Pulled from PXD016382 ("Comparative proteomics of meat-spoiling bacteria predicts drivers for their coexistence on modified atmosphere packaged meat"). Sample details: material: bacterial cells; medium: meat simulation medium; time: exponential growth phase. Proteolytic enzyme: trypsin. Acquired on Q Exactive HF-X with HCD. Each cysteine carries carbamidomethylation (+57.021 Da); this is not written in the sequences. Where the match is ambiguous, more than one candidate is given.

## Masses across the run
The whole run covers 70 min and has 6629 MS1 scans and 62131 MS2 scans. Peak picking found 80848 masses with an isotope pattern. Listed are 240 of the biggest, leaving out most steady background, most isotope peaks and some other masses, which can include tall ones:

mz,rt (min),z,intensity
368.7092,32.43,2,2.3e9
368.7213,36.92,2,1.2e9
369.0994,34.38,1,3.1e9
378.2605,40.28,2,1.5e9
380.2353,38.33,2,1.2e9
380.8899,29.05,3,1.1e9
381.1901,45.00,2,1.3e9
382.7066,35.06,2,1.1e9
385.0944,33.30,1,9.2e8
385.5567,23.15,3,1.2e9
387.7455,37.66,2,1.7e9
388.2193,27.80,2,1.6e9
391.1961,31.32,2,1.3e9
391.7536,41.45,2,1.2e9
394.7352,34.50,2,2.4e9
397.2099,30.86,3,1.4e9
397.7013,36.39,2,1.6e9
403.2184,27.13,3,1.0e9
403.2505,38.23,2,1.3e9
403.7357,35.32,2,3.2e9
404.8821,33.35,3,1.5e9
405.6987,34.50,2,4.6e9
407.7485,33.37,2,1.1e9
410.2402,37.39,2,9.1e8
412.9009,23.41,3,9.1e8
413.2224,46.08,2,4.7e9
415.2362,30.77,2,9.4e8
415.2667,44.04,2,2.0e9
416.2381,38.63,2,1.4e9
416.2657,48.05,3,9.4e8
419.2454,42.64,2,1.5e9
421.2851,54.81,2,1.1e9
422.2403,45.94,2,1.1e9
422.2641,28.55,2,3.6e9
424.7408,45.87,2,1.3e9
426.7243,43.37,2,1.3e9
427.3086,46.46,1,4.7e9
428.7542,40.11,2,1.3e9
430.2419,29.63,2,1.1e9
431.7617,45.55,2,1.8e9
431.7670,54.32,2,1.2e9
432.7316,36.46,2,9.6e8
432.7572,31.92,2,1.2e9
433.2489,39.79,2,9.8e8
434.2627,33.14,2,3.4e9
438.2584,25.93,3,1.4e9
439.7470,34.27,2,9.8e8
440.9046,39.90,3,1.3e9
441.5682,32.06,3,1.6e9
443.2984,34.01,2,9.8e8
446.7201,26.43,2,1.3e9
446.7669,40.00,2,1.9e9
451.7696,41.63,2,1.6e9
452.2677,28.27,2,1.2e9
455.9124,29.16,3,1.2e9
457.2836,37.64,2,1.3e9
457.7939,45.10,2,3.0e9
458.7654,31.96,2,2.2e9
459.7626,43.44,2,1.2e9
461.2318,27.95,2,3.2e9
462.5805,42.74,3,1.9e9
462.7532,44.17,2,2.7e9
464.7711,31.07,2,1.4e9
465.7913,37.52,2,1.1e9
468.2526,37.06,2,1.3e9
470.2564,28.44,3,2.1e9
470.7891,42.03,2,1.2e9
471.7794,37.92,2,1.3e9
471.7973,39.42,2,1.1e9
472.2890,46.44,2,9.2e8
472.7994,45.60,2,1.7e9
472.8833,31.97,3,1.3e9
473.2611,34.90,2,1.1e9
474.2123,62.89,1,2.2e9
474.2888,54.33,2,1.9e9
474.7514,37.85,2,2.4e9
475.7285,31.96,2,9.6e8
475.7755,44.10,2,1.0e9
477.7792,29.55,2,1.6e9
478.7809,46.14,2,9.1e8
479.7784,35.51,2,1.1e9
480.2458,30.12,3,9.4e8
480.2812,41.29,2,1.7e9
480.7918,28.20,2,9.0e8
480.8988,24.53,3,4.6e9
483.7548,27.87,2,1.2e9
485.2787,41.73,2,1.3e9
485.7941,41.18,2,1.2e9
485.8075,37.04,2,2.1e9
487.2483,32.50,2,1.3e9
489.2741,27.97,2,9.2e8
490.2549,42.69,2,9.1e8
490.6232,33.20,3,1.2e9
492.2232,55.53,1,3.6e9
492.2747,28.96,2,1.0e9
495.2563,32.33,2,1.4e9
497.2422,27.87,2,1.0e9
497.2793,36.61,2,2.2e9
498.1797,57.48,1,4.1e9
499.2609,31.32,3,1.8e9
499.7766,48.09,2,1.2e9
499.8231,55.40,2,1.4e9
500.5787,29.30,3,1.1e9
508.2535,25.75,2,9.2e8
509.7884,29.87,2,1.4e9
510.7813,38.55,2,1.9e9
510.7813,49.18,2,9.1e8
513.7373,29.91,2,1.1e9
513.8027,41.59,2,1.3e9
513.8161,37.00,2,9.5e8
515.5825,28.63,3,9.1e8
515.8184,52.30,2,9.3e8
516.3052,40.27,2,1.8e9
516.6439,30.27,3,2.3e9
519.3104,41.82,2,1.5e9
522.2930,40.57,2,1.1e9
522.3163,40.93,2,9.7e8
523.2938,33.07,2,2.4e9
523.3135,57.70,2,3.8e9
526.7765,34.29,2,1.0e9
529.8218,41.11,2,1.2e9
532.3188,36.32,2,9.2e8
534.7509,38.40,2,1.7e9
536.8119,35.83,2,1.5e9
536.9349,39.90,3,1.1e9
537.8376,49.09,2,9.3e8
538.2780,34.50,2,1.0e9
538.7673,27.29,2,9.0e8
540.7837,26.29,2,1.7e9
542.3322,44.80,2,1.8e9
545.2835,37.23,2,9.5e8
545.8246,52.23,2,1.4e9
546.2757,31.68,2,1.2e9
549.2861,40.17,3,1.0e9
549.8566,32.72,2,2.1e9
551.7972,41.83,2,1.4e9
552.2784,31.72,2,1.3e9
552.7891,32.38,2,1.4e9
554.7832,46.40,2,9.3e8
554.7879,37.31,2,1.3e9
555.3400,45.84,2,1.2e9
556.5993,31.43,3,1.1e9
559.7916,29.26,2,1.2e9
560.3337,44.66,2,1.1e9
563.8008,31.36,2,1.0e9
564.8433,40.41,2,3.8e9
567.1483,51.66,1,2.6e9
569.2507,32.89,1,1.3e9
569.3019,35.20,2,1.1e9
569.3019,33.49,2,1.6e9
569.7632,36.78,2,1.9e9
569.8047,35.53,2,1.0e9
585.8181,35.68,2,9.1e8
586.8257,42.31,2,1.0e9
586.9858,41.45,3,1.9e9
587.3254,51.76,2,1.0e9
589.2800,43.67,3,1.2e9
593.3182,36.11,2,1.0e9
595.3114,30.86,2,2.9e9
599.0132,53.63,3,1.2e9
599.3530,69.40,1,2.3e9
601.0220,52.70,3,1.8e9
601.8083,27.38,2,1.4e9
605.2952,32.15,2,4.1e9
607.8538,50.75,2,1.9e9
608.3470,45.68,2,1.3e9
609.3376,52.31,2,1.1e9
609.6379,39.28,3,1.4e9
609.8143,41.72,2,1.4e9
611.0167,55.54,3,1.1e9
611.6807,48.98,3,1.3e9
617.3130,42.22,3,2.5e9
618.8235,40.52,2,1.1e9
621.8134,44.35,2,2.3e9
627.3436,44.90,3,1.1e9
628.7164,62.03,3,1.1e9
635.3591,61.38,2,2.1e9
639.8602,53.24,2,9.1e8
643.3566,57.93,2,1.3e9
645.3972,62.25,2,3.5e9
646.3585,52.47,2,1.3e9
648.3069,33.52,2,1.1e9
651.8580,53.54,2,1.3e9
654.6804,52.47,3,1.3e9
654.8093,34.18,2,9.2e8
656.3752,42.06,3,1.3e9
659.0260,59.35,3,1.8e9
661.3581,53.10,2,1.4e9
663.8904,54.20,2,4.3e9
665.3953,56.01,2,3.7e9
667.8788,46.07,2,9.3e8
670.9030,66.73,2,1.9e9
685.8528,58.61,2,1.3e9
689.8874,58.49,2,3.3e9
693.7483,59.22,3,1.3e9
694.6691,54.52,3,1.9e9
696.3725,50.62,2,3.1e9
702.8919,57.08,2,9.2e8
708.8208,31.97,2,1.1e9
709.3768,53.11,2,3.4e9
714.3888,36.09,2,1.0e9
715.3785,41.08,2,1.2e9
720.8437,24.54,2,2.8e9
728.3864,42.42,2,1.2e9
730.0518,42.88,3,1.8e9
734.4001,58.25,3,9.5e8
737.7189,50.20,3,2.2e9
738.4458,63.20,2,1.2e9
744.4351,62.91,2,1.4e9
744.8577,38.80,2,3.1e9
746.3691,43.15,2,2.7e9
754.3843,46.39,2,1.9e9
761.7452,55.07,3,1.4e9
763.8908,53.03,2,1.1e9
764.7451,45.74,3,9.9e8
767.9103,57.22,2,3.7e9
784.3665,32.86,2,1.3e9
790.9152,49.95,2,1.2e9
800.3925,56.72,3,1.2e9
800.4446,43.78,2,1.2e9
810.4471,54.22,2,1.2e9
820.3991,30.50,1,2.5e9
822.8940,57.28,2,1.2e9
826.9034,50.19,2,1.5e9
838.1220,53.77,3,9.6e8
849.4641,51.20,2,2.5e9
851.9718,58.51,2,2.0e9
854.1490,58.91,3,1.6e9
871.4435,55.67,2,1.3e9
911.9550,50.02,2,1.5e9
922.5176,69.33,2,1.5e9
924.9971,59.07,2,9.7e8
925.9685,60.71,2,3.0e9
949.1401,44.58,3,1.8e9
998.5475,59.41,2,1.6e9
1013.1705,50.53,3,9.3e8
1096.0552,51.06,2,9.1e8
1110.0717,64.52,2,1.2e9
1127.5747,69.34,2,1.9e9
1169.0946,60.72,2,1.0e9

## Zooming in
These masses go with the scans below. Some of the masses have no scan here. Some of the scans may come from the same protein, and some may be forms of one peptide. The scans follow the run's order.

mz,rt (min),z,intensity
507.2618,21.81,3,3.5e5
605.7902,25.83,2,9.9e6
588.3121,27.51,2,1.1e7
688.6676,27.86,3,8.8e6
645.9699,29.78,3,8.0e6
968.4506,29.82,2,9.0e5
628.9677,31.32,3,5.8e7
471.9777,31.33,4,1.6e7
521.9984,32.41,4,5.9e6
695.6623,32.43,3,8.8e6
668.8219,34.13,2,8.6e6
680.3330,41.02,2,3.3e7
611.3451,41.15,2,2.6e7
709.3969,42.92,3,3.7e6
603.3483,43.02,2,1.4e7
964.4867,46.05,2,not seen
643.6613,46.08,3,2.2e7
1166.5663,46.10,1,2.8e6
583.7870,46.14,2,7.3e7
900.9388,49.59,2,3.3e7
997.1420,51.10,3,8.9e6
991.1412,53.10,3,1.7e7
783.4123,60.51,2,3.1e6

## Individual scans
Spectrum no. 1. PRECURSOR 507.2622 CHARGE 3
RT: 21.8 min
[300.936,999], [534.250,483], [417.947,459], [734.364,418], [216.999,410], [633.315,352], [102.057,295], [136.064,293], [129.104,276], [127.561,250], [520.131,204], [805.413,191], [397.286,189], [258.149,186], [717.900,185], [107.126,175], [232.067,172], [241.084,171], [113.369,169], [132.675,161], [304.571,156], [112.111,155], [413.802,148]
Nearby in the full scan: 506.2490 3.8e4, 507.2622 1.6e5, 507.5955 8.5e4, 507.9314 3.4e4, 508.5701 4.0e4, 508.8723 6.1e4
Leading candidate: KKAEEEATVEEEK
Estimated confidence: 80%
Ions assigned: y4 = 534.25, y5 = 633.32, y6 = 734.36, b2++ = 129.10, y2-H2O = 258.15

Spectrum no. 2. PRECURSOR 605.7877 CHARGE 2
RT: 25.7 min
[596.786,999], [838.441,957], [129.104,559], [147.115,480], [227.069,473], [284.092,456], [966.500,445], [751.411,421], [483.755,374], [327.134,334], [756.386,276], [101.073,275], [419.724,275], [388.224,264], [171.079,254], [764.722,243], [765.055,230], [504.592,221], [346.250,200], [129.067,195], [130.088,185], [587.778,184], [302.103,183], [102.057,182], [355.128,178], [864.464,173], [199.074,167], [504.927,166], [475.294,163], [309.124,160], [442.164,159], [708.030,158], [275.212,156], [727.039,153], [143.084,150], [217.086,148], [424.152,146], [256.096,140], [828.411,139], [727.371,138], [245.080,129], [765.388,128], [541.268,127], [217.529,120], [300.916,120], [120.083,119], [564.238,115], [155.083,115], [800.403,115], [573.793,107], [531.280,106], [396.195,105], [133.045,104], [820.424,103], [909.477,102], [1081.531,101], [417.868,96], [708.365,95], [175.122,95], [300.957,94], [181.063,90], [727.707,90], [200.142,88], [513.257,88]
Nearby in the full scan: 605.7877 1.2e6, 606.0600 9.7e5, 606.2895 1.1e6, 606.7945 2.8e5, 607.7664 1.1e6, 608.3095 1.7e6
Leading candidate: EDGASFEEAKK
Estimated confidence: 90%
Ions assigned: y1 = 147.12, y2 = 275.21, y3 = 346.25, y4 = 475.29, y6 = 751.41, y7 = 838.44, y7++ = 419.72, y8 = 909.48, y9 = 966.50, y9++ = 483.76, y10 = 1081.53, y10++ = 541.27, b2 = 245.08, b3 = 302.10, y1-H2O = 129.10, y1-NH3 = 130.09, y7-H2O = 820.42, b2-H2O = 227.07, b3-H2O = 284.09, b4-H2O = 355.13, b5-H2O = 442.16, a1 = 102.06, a2 = 217.09, precursor-H2O++ = 596.79, internal GA-CO = 101.07, internal GA = 129.07, internal AK = 200.14, imm F = 120.08

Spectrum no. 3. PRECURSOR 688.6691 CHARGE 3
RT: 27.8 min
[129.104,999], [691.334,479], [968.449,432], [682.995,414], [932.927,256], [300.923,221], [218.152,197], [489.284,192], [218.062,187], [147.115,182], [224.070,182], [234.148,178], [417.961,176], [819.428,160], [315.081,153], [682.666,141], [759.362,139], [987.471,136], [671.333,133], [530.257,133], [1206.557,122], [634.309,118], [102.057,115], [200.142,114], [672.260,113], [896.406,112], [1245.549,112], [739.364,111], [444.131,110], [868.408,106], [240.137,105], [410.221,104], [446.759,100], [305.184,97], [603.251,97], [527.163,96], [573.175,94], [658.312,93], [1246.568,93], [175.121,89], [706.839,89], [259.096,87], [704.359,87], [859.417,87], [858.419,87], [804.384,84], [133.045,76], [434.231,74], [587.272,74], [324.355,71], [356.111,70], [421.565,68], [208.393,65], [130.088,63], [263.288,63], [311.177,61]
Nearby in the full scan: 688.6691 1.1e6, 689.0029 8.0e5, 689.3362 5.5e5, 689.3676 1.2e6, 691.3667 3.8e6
Leading candidate: KAEEEATVEEEKGAEEASK
Estimated confidence: 99%
Ions assigned: y1 = 147.12, y2 = 234.15, y3 = 305.18, y4 = 434.23, y6 = 634.31, y7 = 691.33, y8 = 819.43, y8++ = 410.22, y11 = 1206.56, y14++ = 739.36, y16++ = 868.41, y17++ = 932.93, y18++ = 968.45, b2 = 200.14, b5 = 587.27, b6 = 658.31, b7 = 759.36, b8 = 858.42, b9 = 987.47, b11 = 1245.55, y1-H2O = 129.10, y1-NH3 = 130.09, y10-H2O++ = 530.26, y16-H2O++ = 859.42, b3-H2O = 311.18, b13-H2O++ = 706.84, precursor-H2O+++ = 682.67, precursor-NH3+++ = 683.00, internal EE = 259.10, imm E = 102.06

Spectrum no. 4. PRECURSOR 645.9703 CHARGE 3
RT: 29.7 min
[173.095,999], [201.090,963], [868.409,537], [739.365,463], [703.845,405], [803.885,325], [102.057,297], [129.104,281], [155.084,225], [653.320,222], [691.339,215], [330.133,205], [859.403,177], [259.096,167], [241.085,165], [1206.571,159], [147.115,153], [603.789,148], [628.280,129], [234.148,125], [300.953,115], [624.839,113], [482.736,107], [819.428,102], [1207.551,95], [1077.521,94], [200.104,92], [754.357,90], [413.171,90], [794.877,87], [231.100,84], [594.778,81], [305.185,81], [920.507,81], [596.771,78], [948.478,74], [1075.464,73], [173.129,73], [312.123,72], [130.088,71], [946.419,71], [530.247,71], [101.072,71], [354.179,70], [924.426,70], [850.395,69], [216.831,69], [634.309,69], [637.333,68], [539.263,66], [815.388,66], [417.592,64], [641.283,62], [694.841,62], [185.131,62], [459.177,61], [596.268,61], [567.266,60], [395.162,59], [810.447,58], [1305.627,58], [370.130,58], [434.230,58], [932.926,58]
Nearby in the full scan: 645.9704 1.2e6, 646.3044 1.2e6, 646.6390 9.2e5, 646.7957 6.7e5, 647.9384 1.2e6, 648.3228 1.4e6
Against scan 3, this peptide measures about 128.10 Da lighter. The peaks in common include scan 3's y4, y6, y7, y8, y11, y14++, y16++ and y17++. Shifted by that mass: that scan's b5 to 459.18 (b4 here).
Leading candidate: AEEEATVEEEKGAEEASK
Estimated confidence: 99%
Ions assigned: y1 = 147.12, y2 = 234.15, y3 = 305.19, y4 = 434.23, y6 = 634.31, y7 = 691.34, y8 = 819.43, y9 = 948.48, y10 = 1077.52, y10++ = 539.26, y11 = 1206.57, y11++ = 603.79, y12 = 1305.63, y12++ = 653.32, y13++ = 703.85, y14++ = 739.37, y15++ = 803.89, y16++ = 868.41, y17++ = 932.93, b2 = 201.09, b3 = 330.13, b4 = 459.18, y1-H2O = 129.10, y1-NH3 = 130.09, y11-H2O++ = 594.78, y13-H2O++ = 694.84, y15-H2O++ = 794.88, y16-H2O++ = 859.40, y17-NH3++ = 924.43, b3-H2O = 312.12, a2 = 173.10, internal EE-CO = 231.10, internal EE-H2O = 241.09, internal EE = 259.10, imm E = 102.06

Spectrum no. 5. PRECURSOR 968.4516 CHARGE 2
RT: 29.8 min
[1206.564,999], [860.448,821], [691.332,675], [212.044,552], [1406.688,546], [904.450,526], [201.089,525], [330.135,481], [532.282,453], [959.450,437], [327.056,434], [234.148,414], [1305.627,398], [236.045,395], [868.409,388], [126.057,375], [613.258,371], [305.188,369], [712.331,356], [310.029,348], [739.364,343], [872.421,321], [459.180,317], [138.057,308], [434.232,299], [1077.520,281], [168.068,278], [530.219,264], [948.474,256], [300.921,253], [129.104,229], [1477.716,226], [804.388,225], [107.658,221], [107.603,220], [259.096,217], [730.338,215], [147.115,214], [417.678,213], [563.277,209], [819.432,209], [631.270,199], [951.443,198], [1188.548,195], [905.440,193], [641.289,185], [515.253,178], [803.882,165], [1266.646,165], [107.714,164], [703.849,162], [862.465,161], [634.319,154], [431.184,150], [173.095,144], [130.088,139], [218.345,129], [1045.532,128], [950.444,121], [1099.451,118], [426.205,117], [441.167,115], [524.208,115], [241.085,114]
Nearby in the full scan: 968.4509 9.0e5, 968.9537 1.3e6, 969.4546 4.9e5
Same neutral mass as scan 4, in a different charge state and at about the same time. Recurring here: scan 4's y9, y10, y11, y12, y13++, y14++, y15++ and y16++.
Leading candidate: AEEEATVEEEKGAEEASK
Estimated confidence: 99%
Ions assigned: y1 = 147.12, y2 = 234.15, y3 = 305.19, y4 = 434.23, y5 = 563.28, y6 = 634.32, y7 = 691.33, y8 = 819.43, y9 = 948.47, y10 = 1077.52, y11 = 1206.56, y12 = 1305.63, y13 = 1406.69, y13++ = 703.85, y14 = 1477.72, y14++ = 739.36, y15++ = 803.88, y16++ = 868.41, b2 = 201.09, b3 = 330.14, b4 = 459.18, b5 = 530.22, b6 = 631.27, b7 = 730.34, y1-H2O = 129.10, y1-NH3 = 130.09, y11-H2O = 1188.55, b4-H2O = 441.17, b6-H2O = 613.26, b7-H2O = 712.33, b10-H2O = 1099.45, a2 = 173.10, a4 = 431.18, precursor-H2O++ = 959.45, internal EE-H2O = 241.09, internal EE = 259.10, y15++ M+1 = 804.39

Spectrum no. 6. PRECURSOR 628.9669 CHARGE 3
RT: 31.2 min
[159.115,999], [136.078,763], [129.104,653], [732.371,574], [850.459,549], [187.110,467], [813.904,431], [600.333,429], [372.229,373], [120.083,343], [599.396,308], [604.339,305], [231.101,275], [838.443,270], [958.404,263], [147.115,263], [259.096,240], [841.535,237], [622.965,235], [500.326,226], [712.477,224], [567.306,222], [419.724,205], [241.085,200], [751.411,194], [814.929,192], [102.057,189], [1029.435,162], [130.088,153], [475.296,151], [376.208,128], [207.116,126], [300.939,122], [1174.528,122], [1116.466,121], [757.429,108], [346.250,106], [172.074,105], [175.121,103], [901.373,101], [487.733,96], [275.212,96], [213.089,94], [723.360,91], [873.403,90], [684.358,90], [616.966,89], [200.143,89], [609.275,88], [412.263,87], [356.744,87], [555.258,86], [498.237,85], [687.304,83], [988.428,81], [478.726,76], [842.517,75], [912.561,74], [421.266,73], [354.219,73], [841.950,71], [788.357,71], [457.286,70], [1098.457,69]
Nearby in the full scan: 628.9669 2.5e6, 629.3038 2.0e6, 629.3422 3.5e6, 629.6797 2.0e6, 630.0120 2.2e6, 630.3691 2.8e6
Relative to scan 2, this peptide measures about 674.32 Da heavier. The peaks in common include scan 2's y1, y2, y3, y4, y6, y7 and y7++.
Leading candidate: EEYPREDGASFEEAKK
Estimated confidence: 99%
Ions assigned: y1 = 147.12, y2 = 275.21, y3 = 346.25, y4 = 475.30, y5 = 604.34, y6 = 751.41, y6++ = 376.21, y7 = 838.44, y7++ = 419.72, y13++ = 732.37, y14++ = 813.90, b2 = 259.10, y1-H2O = 129.10, y1-NH3 = 130.09, y4-H2O = 457.29, y13-H2O++ = 723.36, b2-H2O = 241.09, b8-H2O = 958.40, b9-H2O = 1029.44, b10-H2O = 1116.47, a1 = 102.06, a2 = 231.10, precursor-H2O+++ = 622.97, internal AK = 200.14, internal PRED = 498.24, internal PREDG = 555.26, imm F = 120.08, imm Y = 136.08
Probably co-isolated: SVADKQEDTAEIVKGPAK (3+, m/z 629.34): b2 = 187.11, y4 = 372.23, y5 = 500.33, y6 = 599.40, b8 = 873.40, y9 = 912.56

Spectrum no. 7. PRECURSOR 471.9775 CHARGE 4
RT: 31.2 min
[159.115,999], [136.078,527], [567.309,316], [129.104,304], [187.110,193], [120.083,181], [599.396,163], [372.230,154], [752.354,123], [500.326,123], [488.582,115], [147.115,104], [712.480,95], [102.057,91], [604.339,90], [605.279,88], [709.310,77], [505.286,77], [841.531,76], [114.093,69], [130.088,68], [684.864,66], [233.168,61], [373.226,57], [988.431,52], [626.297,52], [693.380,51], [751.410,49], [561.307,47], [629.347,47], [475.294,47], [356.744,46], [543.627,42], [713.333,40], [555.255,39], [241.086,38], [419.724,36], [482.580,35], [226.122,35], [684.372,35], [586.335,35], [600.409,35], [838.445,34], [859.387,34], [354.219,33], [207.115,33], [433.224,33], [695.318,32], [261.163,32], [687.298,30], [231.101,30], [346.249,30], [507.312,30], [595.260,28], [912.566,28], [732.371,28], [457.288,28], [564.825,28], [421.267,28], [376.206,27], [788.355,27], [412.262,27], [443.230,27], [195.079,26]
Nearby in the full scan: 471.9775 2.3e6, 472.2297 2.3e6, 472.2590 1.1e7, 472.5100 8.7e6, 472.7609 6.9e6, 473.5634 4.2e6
Same neutral mass as scan 6, in a different charge state and at about the same time. The peaks in common include scan 6's y3, y4, y5, y6, y6++, y7, y7++ and y13++.
Leading candidate: EEYPREDGASFEEAKK
Estimated confidence: 90%
Ions assigned: y1 = 147.12, y3 = 346.25, y4 = 475.29, y5 = 604.34, y6 = 751.41, y6++ = 376.21, y7 = 838.45, y7++ = 419.72, y13++ = 732.37, y13+++ = 488.58, y1-H2O = 129.10, y1-NH3 = 130.09, y4-H2O = 457.29, b2-H2O = 241.09, a1 = 102.06, a2 = 231.10, internal PREDGA = 626.30, imm F = 120.08, imm Y = 136.08
Probably co-isolated: SVADKQEDTAEIVKGPAK (4+, m/z 472.26): b2 = 187.11, y4 = 372.23, y5 = 500.33, y6 = 599.40, y7 = 712.48, y8 = 841.53, y9 = 912.57

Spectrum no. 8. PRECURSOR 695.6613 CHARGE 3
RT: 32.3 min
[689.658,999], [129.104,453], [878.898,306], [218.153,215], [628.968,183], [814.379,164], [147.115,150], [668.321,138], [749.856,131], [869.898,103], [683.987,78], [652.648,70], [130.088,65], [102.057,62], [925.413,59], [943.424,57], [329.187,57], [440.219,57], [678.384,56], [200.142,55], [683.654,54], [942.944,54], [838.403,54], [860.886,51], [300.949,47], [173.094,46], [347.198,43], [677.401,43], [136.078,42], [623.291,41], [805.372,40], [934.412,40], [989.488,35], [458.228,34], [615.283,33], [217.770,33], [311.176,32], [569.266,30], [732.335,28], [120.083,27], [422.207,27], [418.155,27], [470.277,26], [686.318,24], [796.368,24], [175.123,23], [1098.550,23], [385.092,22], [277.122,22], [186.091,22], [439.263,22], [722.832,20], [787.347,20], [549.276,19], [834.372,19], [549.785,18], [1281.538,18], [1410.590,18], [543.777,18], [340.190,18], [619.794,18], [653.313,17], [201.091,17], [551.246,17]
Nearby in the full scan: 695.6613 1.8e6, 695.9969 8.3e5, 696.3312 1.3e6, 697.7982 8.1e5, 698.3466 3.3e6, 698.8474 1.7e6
Leading candidate: EAKEEYPREDGASFEEAK
Estimated confidence: 99%
Ions assigned: y1 = 147.12, y2 = 218.15, y3 = 347.20, y8 = 838.40, y11++ = 619.79, y12++ = 668.32, y13++ = 749.86, y14++ = 814.38, y15++ = 878.90, y16++ = 942.94, y16+++ = 628.97, y17+++ = 652.65, b2 = 201.09, b3 = 329.19, b4 = 458.23, b14++ = 805.37, b15++ = 869.90, b16++ = 934.41, y1-H2O = 129.10, y1-NH3 = 130.09, y2-H2O = 200.14, b3-H2O = 311.18, b4-H2O = 440.22, b5-H2O = 569.27, b6-H2O = 732.34, b10-H2O++ = 615.28, b13-H2O++ = 722.83, b14-H2O++ = 796.37, b15-H2O++ = 860.89, b16-H2O++ = 925.41, a1 = 102.06, a2 = 173.09, precursor-H2O+++ = 689.66, internal FE = 277.12, imm F = 120.08, imm Y = 136.08

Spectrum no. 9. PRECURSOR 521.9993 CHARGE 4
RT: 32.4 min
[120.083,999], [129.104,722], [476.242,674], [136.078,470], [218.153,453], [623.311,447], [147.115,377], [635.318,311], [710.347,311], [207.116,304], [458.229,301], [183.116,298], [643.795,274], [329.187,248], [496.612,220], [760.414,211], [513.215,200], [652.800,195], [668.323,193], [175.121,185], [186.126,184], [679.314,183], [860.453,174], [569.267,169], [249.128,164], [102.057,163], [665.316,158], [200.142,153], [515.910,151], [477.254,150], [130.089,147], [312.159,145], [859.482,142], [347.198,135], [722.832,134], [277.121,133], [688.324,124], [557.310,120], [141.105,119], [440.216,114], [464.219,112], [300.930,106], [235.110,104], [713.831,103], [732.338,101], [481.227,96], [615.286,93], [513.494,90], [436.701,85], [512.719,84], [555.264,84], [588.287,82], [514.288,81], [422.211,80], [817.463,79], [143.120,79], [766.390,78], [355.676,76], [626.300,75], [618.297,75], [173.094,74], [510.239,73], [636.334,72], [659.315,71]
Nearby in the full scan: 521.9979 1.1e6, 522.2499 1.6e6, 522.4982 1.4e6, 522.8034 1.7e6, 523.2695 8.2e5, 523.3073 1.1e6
The same neutral mass as scan 8, at another charge and at about the same time. Recurring here: that scan's b3, b4, y1, y2, y3 and y12++.
Leading candidate: EAKEEYPREDGASFEEAK
Estimated confidence: 99%
Ions assigned: y1 = 147.12, y2 = 218.15, y3 = 347.20, y4 = 476.24, y5 = 623.31, y5++ = 312.16, y6 = 710.35, y6++ = 355.68, y12++ = 668.32, b3 = 329.19, b4 = 458.23, b11++ = 652.80, b12++ = 688.32, y1-H2O = 129.10, y1-NH3 = 130.09, y2-H2O = 200.14, y12-H2O++ = 659.32, b4-H2O = 440.22, b5-H2O = 569.27, b6-H2O = 732.34, b10-H2O++ = 615.29, b11-H2O++ = 643.80, b12-H2O++ = 679.31, b13-H2O++ = 722.83, a1 = 102.06, a2 = 173.09, internal SF-CO = 207.12, internal SF = 235.11, internal FE-CO = 249.13, internal FE = 277.12, internal PREDG = 555.26, internal PREDGA = 626.30, imm F = 120.08, imm Y = 136.08

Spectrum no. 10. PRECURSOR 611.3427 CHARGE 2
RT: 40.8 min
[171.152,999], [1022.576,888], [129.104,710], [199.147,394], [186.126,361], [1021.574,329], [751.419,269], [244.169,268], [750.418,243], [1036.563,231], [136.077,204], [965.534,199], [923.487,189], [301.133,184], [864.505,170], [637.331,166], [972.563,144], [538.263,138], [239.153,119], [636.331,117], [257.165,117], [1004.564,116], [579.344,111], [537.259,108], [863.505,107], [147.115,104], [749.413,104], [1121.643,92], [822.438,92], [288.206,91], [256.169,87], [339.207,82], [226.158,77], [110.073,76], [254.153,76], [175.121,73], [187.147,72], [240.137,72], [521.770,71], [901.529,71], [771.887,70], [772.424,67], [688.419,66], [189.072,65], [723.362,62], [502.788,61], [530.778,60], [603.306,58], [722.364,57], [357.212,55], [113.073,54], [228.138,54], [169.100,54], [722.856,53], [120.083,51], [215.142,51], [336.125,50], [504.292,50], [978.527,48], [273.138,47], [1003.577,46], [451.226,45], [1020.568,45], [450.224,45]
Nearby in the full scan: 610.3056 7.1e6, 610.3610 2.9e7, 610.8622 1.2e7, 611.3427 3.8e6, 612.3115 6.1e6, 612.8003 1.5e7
Leading candidate: GKAGGYAIM(ox)LPK
Estimated confidence: 99%
Ions assigned: y1 = 147.12, y2 = 244.17, y4 = 504.29, y6 = 688.42, y9 = 965.53, y10 = 1036.56, b2 = 186.13, b3 = 257.17, b10 = 978.53, y1-H2O = 129.10, y2-H2O = 226.16, y9-CH4SO = 901.53, y10-CH4SO = 972.56, b2-NH3 = 169.10, b3-H2O = 239.15, b3-NH3 = 240.14, precursor-CH4SO++ = 579.34, imm Y = 136.08

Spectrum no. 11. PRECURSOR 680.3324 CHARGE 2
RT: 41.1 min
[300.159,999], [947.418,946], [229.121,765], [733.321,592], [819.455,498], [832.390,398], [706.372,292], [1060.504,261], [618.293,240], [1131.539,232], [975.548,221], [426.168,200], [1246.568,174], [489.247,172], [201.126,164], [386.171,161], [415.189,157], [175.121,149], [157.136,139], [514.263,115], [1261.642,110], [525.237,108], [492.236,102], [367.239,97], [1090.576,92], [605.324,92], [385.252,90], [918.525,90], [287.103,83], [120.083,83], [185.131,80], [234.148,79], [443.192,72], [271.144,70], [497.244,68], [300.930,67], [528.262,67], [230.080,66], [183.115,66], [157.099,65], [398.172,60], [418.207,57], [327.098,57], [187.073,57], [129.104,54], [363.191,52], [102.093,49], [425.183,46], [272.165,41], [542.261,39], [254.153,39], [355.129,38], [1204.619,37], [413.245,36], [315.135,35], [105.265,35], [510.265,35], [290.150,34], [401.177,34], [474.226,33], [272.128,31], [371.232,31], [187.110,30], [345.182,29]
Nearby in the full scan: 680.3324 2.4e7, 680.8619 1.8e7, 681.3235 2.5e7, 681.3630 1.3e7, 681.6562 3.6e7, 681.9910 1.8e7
Leading candidate: IDALDVDEAQDR
Estimated confidence: 99%
Ions assigned: y1 = 175.12, y2 = 290.15, y3 = 418.21, y4 = 489.25, y5 = 618.29, y6 = 733.32, y7 = 832.39, y8 = 947.42, y9 = 1060.50, y10 = 1131.54, y11 = 1246.57, b2 = 229.12, b3 = 300.16, b4 = 413.25, b5-H2O = 510.27, a2 = 201.13, a3 = 272.17, a4 = 385.25, internal AL-CO = 157.14, internal AL = 185.13, internal DA = 187.07, internal AQD = 315.14, internal DALD = 415.19

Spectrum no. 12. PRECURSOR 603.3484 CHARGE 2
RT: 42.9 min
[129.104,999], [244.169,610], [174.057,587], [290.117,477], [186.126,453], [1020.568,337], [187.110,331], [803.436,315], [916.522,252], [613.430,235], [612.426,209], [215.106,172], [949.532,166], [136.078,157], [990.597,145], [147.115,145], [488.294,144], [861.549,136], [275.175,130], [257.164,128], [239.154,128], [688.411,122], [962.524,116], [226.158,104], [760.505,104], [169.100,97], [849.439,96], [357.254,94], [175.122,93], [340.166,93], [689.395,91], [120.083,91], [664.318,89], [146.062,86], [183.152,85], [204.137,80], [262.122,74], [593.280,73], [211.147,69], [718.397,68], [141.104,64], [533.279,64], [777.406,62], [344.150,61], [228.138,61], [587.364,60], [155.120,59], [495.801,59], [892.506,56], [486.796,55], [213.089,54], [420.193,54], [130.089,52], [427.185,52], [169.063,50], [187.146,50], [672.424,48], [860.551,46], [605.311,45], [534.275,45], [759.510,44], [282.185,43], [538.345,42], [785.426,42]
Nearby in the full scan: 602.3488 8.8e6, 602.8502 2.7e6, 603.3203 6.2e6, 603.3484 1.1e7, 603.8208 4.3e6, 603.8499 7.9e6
Against scan 10, the neutral mass is about 15.99 Da lighter. Shared peaks include that scan's b2, b3, y1 and y2. Moved by the same mass: that scan's b10 to 962.52, y4 to 488.29, y6 to 672.42, y9 to 949.53, y10 to 1020.57.
Leading candidate: GKAGGYAIMLPK
Estimated confidence: 99%
Ions assigned: y1 = 147.12, y2 = 244.17, y3 = 357.25, y4 = 488.29, y6 = 672.42, y8 = 892.51, y9 = 949.53, y10 = 1020.57, b2 = 186.13, b3 = 257.16, b6 = 534.28, b7 = 605.31, b8 = 718.40, b9 = 849.44, b10 = 962.52, y1-H2O = 129.10, y1-NH3 = 130.09, y2-H2O = 226.16, b2-NH3 = 169.10, b3-H2O = 239.15, imm Y = 136.08

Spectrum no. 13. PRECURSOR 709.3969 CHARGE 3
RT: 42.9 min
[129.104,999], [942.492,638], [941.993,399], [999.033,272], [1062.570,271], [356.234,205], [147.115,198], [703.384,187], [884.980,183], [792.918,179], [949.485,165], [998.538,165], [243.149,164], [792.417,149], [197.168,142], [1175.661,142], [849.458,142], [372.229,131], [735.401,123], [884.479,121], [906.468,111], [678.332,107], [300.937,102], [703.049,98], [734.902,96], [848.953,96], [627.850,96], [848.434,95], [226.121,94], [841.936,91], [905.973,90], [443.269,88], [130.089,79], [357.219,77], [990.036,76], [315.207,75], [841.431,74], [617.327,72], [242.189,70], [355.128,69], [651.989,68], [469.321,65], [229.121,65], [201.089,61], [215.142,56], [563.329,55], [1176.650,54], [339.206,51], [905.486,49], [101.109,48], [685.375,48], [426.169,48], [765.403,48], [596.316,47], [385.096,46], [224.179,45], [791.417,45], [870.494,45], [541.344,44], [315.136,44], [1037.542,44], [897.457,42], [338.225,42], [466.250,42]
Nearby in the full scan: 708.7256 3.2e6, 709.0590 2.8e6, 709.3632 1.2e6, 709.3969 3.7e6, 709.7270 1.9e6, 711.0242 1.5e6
Leading candidate: KIDALDVDEAQDRVIAGPAK as its M+2 isotope
Estimated confidence: 99%
Ions assigned: y1 = 147.12, y3 = 315.21, y4 = 372.23, y5 = 443.27, y11++ = 563.33, y12++ = 627.85, y13++ = 685.38, y14++ = 734.90, y15++ = 792.42, y16++ = 848.95, y17++ = 884.48, y18++ = 941.99, y19++ = 998.54, b2 = 242.19, b3 = 357.22, b5 = 541.34, b17++ = 905.49, y1-H2O = 129.10, y1-NH3 = 130.09, b2-H2O = 224.18, b3-H2O = 339.21, a1 = 101.11, precursor-NH3+++ = 703.05, internal AGP = 226.12, internal AQD = 315.14, precursor-NH3+++ M+1 = 703.38, y14++ M+1 = 735.40, y15++ M+1 = 792.92, y16++ M+1 = 849.46, y17++ M+1 = 884.98, y18++ M+1 = 942.49, y19++ M+1 = 999.03

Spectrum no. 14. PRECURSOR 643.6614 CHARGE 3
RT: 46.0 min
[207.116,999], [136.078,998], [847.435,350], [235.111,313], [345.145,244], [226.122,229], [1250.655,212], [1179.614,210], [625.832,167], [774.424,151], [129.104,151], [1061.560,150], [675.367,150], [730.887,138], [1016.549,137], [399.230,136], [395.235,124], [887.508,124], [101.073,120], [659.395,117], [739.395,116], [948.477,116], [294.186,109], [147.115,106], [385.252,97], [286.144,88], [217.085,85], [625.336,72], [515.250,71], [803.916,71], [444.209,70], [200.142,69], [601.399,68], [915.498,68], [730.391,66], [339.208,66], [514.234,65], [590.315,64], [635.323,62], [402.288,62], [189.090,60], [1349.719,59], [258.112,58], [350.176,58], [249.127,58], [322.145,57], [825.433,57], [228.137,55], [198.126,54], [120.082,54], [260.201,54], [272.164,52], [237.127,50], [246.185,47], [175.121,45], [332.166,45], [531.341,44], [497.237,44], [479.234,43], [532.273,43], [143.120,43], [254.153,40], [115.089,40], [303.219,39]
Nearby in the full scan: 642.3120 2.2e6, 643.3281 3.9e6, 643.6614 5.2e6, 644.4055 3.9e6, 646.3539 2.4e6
Leading candidate: AYSEQVAYEIDQEVRK as its M+1 isotope
Estimated confidence: 99%
Ions assigned: y1 = 147.12, y2 = 303.22, y3 = 402.29, y5 = 659.40, y6 = 774.42, y7 = 887.51, y8 = 1016.55, y9 = 1179.61, y9++ = 590.32, y10 = 1250.66, y10++ = 625.83, y11 = 1349.72, y11++ = 675.37, y12++ = 739.40, y13++ = 803.92, y14++ = 847.44, b2 = 235.11, b3 = 322.15, y1-H2O = 129.10, y12-H2O++ = 730.39, y12-NH3++ = 730.89, a2 = 207.12, internal SE-CO = 189.09, internal QV-CO = 200.14, internal SE = 217.09, internal QV = 228.14, internal EQ = 258.11, internal SEQ = 345.15, imm Q = 101.07, imm Y = 136.08

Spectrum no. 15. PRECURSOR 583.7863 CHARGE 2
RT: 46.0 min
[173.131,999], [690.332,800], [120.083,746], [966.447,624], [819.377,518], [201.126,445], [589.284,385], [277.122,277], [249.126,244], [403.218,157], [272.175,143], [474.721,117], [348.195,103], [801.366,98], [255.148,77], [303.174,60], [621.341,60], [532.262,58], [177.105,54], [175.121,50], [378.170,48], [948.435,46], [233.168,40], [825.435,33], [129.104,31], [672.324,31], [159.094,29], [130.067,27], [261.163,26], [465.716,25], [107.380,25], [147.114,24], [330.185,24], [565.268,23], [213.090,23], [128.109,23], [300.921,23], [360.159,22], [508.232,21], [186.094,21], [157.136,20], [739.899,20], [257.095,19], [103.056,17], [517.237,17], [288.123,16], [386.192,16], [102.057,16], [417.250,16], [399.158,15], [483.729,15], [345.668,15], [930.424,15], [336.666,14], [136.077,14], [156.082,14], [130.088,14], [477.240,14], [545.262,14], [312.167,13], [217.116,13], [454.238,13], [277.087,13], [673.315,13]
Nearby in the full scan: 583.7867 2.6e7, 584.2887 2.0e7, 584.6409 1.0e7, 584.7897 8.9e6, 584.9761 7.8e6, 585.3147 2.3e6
Leading candidate: SLFETGEMPR
Estimated confidence: 99%
Ions assigned: y1 = 175.12, y2 = 272.18, y3 = 403.22, y4 = 532.26, y5 = 589.28, y6 = 690.33, y6++ = 345.67, y7 = 819.38, y8 = 966.45, y8++ = 483.73, b2 = 201.13, b3 = 348.20, b4 = 477.24, y2-NH3 = 255.15, y3-NH3 = 386.19, y6-H2O = 672.32, y6-H2O++ = 336.67, y7-H2O = 801.37, y8-H2O = 948.44, y8-H2O++ = 474.72, b3-H2O = 330.19, a2 = 173.13, internal LF-CO = 233.17, internal FE-CO = 249.13, internal LF = 261.16, internal FE = 277.12, internal ETG = 288.12, internal FET-H2O = 360.16, internal FET = 378.17, imm E = 102.06, imm F = 120.08

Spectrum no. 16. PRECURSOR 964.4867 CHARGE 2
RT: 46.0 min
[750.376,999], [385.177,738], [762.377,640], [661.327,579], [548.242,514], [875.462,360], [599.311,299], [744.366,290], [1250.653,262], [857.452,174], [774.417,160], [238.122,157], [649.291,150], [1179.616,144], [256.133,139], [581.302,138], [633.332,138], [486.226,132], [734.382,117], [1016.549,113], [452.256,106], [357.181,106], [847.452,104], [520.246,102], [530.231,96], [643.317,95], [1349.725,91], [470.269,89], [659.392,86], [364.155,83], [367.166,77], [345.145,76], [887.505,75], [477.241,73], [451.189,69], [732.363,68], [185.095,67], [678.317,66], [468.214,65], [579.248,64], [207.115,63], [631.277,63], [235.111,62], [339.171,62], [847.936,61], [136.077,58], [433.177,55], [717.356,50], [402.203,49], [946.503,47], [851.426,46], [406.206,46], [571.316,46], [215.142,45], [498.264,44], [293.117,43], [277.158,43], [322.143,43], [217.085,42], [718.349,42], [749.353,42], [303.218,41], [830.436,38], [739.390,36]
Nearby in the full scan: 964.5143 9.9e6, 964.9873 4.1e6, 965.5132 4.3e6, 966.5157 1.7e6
Leading candidate: AYSEQVAYEIDQEVRK
Estimated confidence: 99%
Ions assigned: y2 = 303.22, y5 = 659.39, y6 = 774.42, y7 = 887.51, y8 = 1016.55, y9 = 1179.62, y10 = 1250.65, y11 = 1349.73, y12++ = 739.39, b2 = 235.11, b3 = 322.14, b4 = 451.19, b5 = 579.25, b6 = 678.32, b7 = 749.35, y9-H2O++ = 581.30, b4-H2O = 433.18, a2 = 207.12, imm Y = 136.08

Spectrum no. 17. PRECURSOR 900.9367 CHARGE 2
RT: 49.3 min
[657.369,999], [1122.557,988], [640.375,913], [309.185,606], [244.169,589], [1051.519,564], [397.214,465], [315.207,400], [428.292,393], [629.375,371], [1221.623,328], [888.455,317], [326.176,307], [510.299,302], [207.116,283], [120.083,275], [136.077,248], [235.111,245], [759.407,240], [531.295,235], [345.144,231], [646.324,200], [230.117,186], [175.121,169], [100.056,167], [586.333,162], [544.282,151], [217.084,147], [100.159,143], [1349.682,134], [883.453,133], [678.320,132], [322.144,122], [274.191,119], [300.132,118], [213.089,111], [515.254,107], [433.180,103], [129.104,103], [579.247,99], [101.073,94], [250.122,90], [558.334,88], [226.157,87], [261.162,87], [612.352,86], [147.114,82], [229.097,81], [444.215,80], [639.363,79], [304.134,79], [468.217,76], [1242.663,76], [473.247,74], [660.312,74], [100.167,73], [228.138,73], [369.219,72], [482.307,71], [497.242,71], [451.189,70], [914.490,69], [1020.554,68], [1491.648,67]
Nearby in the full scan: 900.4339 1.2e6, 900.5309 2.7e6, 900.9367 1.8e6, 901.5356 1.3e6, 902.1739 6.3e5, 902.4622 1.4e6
Leading candidate: AYSEQVAYEIDQEVR as its M+1 isotope
Estimated confidence: 90%
Ions assigned: y1 = 175.12, y2 = 274.19, y4 = 531.30, y5 = 646.32, y6 = 759.41, y7 = 888.46, y8 = 1051.52, y9 = 1122.56, y10 = 1221.62, y11 = 1349.68, b2 = 235.11, b3 = 322.14, b4 = 451.19, b5 = 579.25, b6 = 678.32, b3-H2O = 304.13, b4-H2O = 433.18, b6-H2O = 660.31, a2 = 207.12, internal SEQ = 345.14, internal SEQV = 444.22, imm Q = 101.07, imm Y = 136.08

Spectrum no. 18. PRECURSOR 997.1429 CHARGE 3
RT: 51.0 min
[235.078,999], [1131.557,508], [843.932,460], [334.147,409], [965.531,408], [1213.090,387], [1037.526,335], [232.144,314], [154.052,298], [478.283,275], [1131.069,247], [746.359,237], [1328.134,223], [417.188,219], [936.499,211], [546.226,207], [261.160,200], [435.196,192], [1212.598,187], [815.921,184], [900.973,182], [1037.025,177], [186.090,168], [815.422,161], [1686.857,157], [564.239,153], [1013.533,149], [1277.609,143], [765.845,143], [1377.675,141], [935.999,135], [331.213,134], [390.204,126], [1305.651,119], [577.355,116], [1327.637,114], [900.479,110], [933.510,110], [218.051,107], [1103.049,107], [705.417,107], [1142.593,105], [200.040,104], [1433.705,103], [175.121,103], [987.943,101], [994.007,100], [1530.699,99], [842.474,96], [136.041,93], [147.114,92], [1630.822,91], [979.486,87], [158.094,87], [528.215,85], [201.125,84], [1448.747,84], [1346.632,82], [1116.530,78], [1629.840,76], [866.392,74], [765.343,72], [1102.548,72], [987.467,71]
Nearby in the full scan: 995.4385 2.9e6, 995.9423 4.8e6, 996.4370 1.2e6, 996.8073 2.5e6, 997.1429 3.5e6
Leading candidate: SM(ox)VTEYGMSDALGPVQYEGNHQVFVGR as its M+2 isotope
Estimated confidence: 99%
Ions assigned: y1 = 175.12, y2 = 232.14, y3 = 331.21, y4 = 478.28, y5 = 577.36, y6 = 705.42, y7 = 842.47, y9 = 1013.53, y10 = 1142.59, y11 = 1305.65, y12 = 1433.71, y14 = 1629.84, y14++ = 815.42, y15 = 1686.86, y15++ = 843.93, y16++ = 900.48, y17++ = 936.00, y19++ = 1037.03, y20++ = 1102.55, y22++ = 1212.60, y24++ = 1327.64, b2 = 235.08, b3 = 334.15, b4 = 435.20, b5 = 564.24, y1-NH3 = 158.09, b4-H2O = 417.19, b5-H2O = 546.23, internal VT = 201.13, y14++ M+1 = 815.92, y16++ M+1 = 900.97, y17++ M+1 = 936.50, y19++ M+1 = 1037.53, y20++ M+1 = 1103.05, y22++ M+1 = 1213.09, y24++ M+1 = 1328.13

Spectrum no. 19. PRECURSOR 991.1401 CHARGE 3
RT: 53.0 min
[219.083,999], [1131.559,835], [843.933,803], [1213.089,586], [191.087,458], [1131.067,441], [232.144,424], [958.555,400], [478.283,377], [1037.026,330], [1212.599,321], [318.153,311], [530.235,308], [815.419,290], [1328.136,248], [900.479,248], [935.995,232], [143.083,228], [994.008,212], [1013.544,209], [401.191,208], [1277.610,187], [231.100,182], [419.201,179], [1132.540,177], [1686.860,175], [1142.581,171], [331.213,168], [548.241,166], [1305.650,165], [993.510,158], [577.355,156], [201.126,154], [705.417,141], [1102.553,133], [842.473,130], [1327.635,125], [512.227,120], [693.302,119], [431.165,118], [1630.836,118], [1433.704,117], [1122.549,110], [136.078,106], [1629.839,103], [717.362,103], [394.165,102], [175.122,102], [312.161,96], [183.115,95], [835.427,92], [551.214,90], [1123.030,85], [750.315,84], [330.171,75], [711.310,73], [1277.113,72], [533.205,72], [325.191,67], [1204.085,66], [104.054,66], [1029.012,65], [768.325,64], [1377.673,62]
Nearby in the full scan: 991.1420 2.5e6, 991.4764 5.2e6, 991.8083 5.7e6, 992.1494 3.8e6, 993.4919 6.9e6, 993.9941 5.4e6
Leading candidate: SMVTEYGMSDALGPVQYEGNHQVFVGR
Estimated confidence: 99%
Ions assigned: y1 = 175.12, y2 = 232.14, y3 = 331.21, y4 = 478.28, y5 = 577.36, y6 = 705.42, y7 = 842.47, y9 = 1013.54, y10 = 1142.58, y11 = 1305.65, y12 = 1433.70, y12++ = 717.36, y14 = 1629.84, y14++ = 815.42, y15 = 1686.86, y15++ = 843.93, y16++ = 900.48, y17++ = 936.00, y18++ = 993.51, y19++ = 1037.03, y20++ = 1102.55, y21++ = 1131.07, y22++ = 1212.60, y23++ = 1277.11, y24++ = 1327.64, b2 = 219.08, b3 = 318.15, b4 = 419.20, b5 = 548.24, b6 = 711.31, b7 = 768.33, y15-NH3++ = 835.43, y21-NH3++ = 1122.55, y22-NH3++ = 1204.09, b4-H2O = 401.19, b5-H2O = 530.24, b6-H2O = 693.30, b7-H2O = 750.32, a2 = 191.09, internal VT-H2O = 183.12, internal VT = 201.13, internal TE = 231.10, internal VTE-H2O = 312.16, internal PVQ = 325.19, internal VTE = 330.17, internal TEY = 394.17, imm M = 104.05, imm Y = 136.08, y18++ M+1 = 994.01, y23++ M+1 = 1277.61, y24++ M+1 = 1328.14, y14 M+1 = 1630.84

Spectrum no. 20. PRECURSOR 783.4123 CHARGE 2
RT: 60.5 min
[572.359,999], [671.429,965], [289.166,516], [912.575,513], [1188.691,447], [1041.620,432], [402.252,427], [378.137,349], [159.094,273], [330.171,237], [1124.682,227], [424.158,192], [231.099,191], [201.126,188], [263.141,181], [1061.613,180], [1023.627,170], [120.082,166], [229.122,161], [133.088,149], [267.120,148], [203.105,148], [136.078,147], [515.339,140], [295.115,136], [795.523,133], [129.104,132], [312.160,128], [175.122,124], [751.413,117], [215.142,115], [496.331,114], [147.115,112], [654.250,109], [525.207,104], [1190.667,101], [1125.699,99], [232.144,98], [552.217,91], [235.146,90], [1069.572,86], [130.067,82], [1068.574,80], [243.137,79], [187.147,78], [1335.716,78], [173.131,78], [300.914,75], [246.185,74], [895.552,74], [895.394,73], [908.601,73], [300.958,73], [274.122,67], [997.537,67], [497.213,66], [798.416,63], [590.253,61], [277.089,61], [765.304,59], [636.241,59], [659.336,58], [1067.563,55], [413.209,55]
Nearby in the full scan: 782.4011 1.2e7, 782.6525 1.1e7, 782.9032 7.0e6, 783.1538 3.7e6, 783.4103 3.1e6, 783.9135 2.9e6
Leading candidate: TEM(ox)FEQIVGLLGGR
Estimated confidence: 99%
Ions assigned: y1 = 175.12, y2 = 232.14, y3 = 289.17, y4 = 402.25, y5 = 515.34, y6 = 572.36, y7 = 671.43, y9 = 912.58, y10 = 1041.62, y11 = 1188.69, y12 = 1335.72, b2 = 231.10, b3 = 378.14, b4 = 525.21, b5 = 654.25, b7 = 895.39, y9-NH3 = 895.55, b5-CH4SO = 590.25, b5-H2O = 636.24, a2 = 203.11, a4 = 497.21, precursor-CH4SO++ = 751.41, internal M(ox)F-CO = 267.12, internal EM(ox) = 277.09, internal M(ox)F = 295.12, internal EM(ox)F = 424.16, internal M(ox)FEQ = 552.22, imm F = 120.08

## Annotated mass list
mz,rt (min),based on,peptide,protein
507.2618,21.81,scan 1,KKAEEEATVEEEK (uncertain),"ftsH, if the peptide is right"
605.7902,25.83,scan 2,EDGASFEEAKK,ftsH
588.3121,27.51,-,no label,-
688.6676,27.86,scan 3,KAEEEATVEEEKGAEEASK,ftsH
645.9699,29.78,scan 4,AEEEATVEEEKGAEEASK,ftsH
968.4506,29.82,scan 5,AEEEATVEEEKGAEEASK,ftsH
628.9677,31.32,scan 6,EEYPREDGASFEEAKK,ftsH
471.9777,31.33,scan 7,EEYPREDGASFEEAKK,ftsH
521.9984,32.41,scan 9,EAKEEYPREDGASFEEAK,ftsH
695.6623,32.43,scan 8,EAKEEYPREDGASFEEAK,ftsH
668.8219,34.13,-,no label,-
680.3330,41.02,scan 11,IDALDVDEAQDR,ftsH
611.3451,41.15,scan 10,GKAGGYAIM(ox)LPK,ftsH
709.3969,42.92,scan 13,KIDALDVDEAQDRVIAGPAK as its M+2 isotope,ftsH
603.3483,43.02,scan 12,GKAGGYAIMLPK,ftsH
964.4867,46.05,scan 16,AYSEQVAYEIDQEVRK,ftsH
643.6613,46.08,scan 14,AYSEQVAYEIDQEVRK as its M+1 isotope,ftsH
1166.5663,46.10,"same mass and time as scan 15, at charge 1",SLFETGEMPR,ftsH
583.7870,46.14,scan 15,SLFETGEMPR,ftsH
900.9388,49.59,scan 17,AYSEQVAYEIDQEVR as its M+1 isotope,ftsH
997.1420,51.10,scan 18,SM(ox)VTEYGMSDALGPVQYEGNHQVFVGR as its M+2 isotope,ftsH
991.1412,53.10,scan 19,SMVTEYGMSDALGPVQYEGNHQVFVGR,ftsH
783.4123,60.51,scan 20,TEM(ox)FEQIVGLLGGR,ftsH

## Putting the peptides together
- Scans 2, 3, 4, 5, 6, 7, 8, 9, 10, 11, 12, 13, 14, 15, 16, 17, 18, 19 and 20: 13 peptides of ATP-dependent zinc metalloprotease FtsH (ftsH, A0AAW9K6C1). These scans cover residues 419-438, 480-491, 500-513, 540-566, 573-588, 628-637, 640-658 and 680-698 of its 711 residues. Scan 1 may belong here too.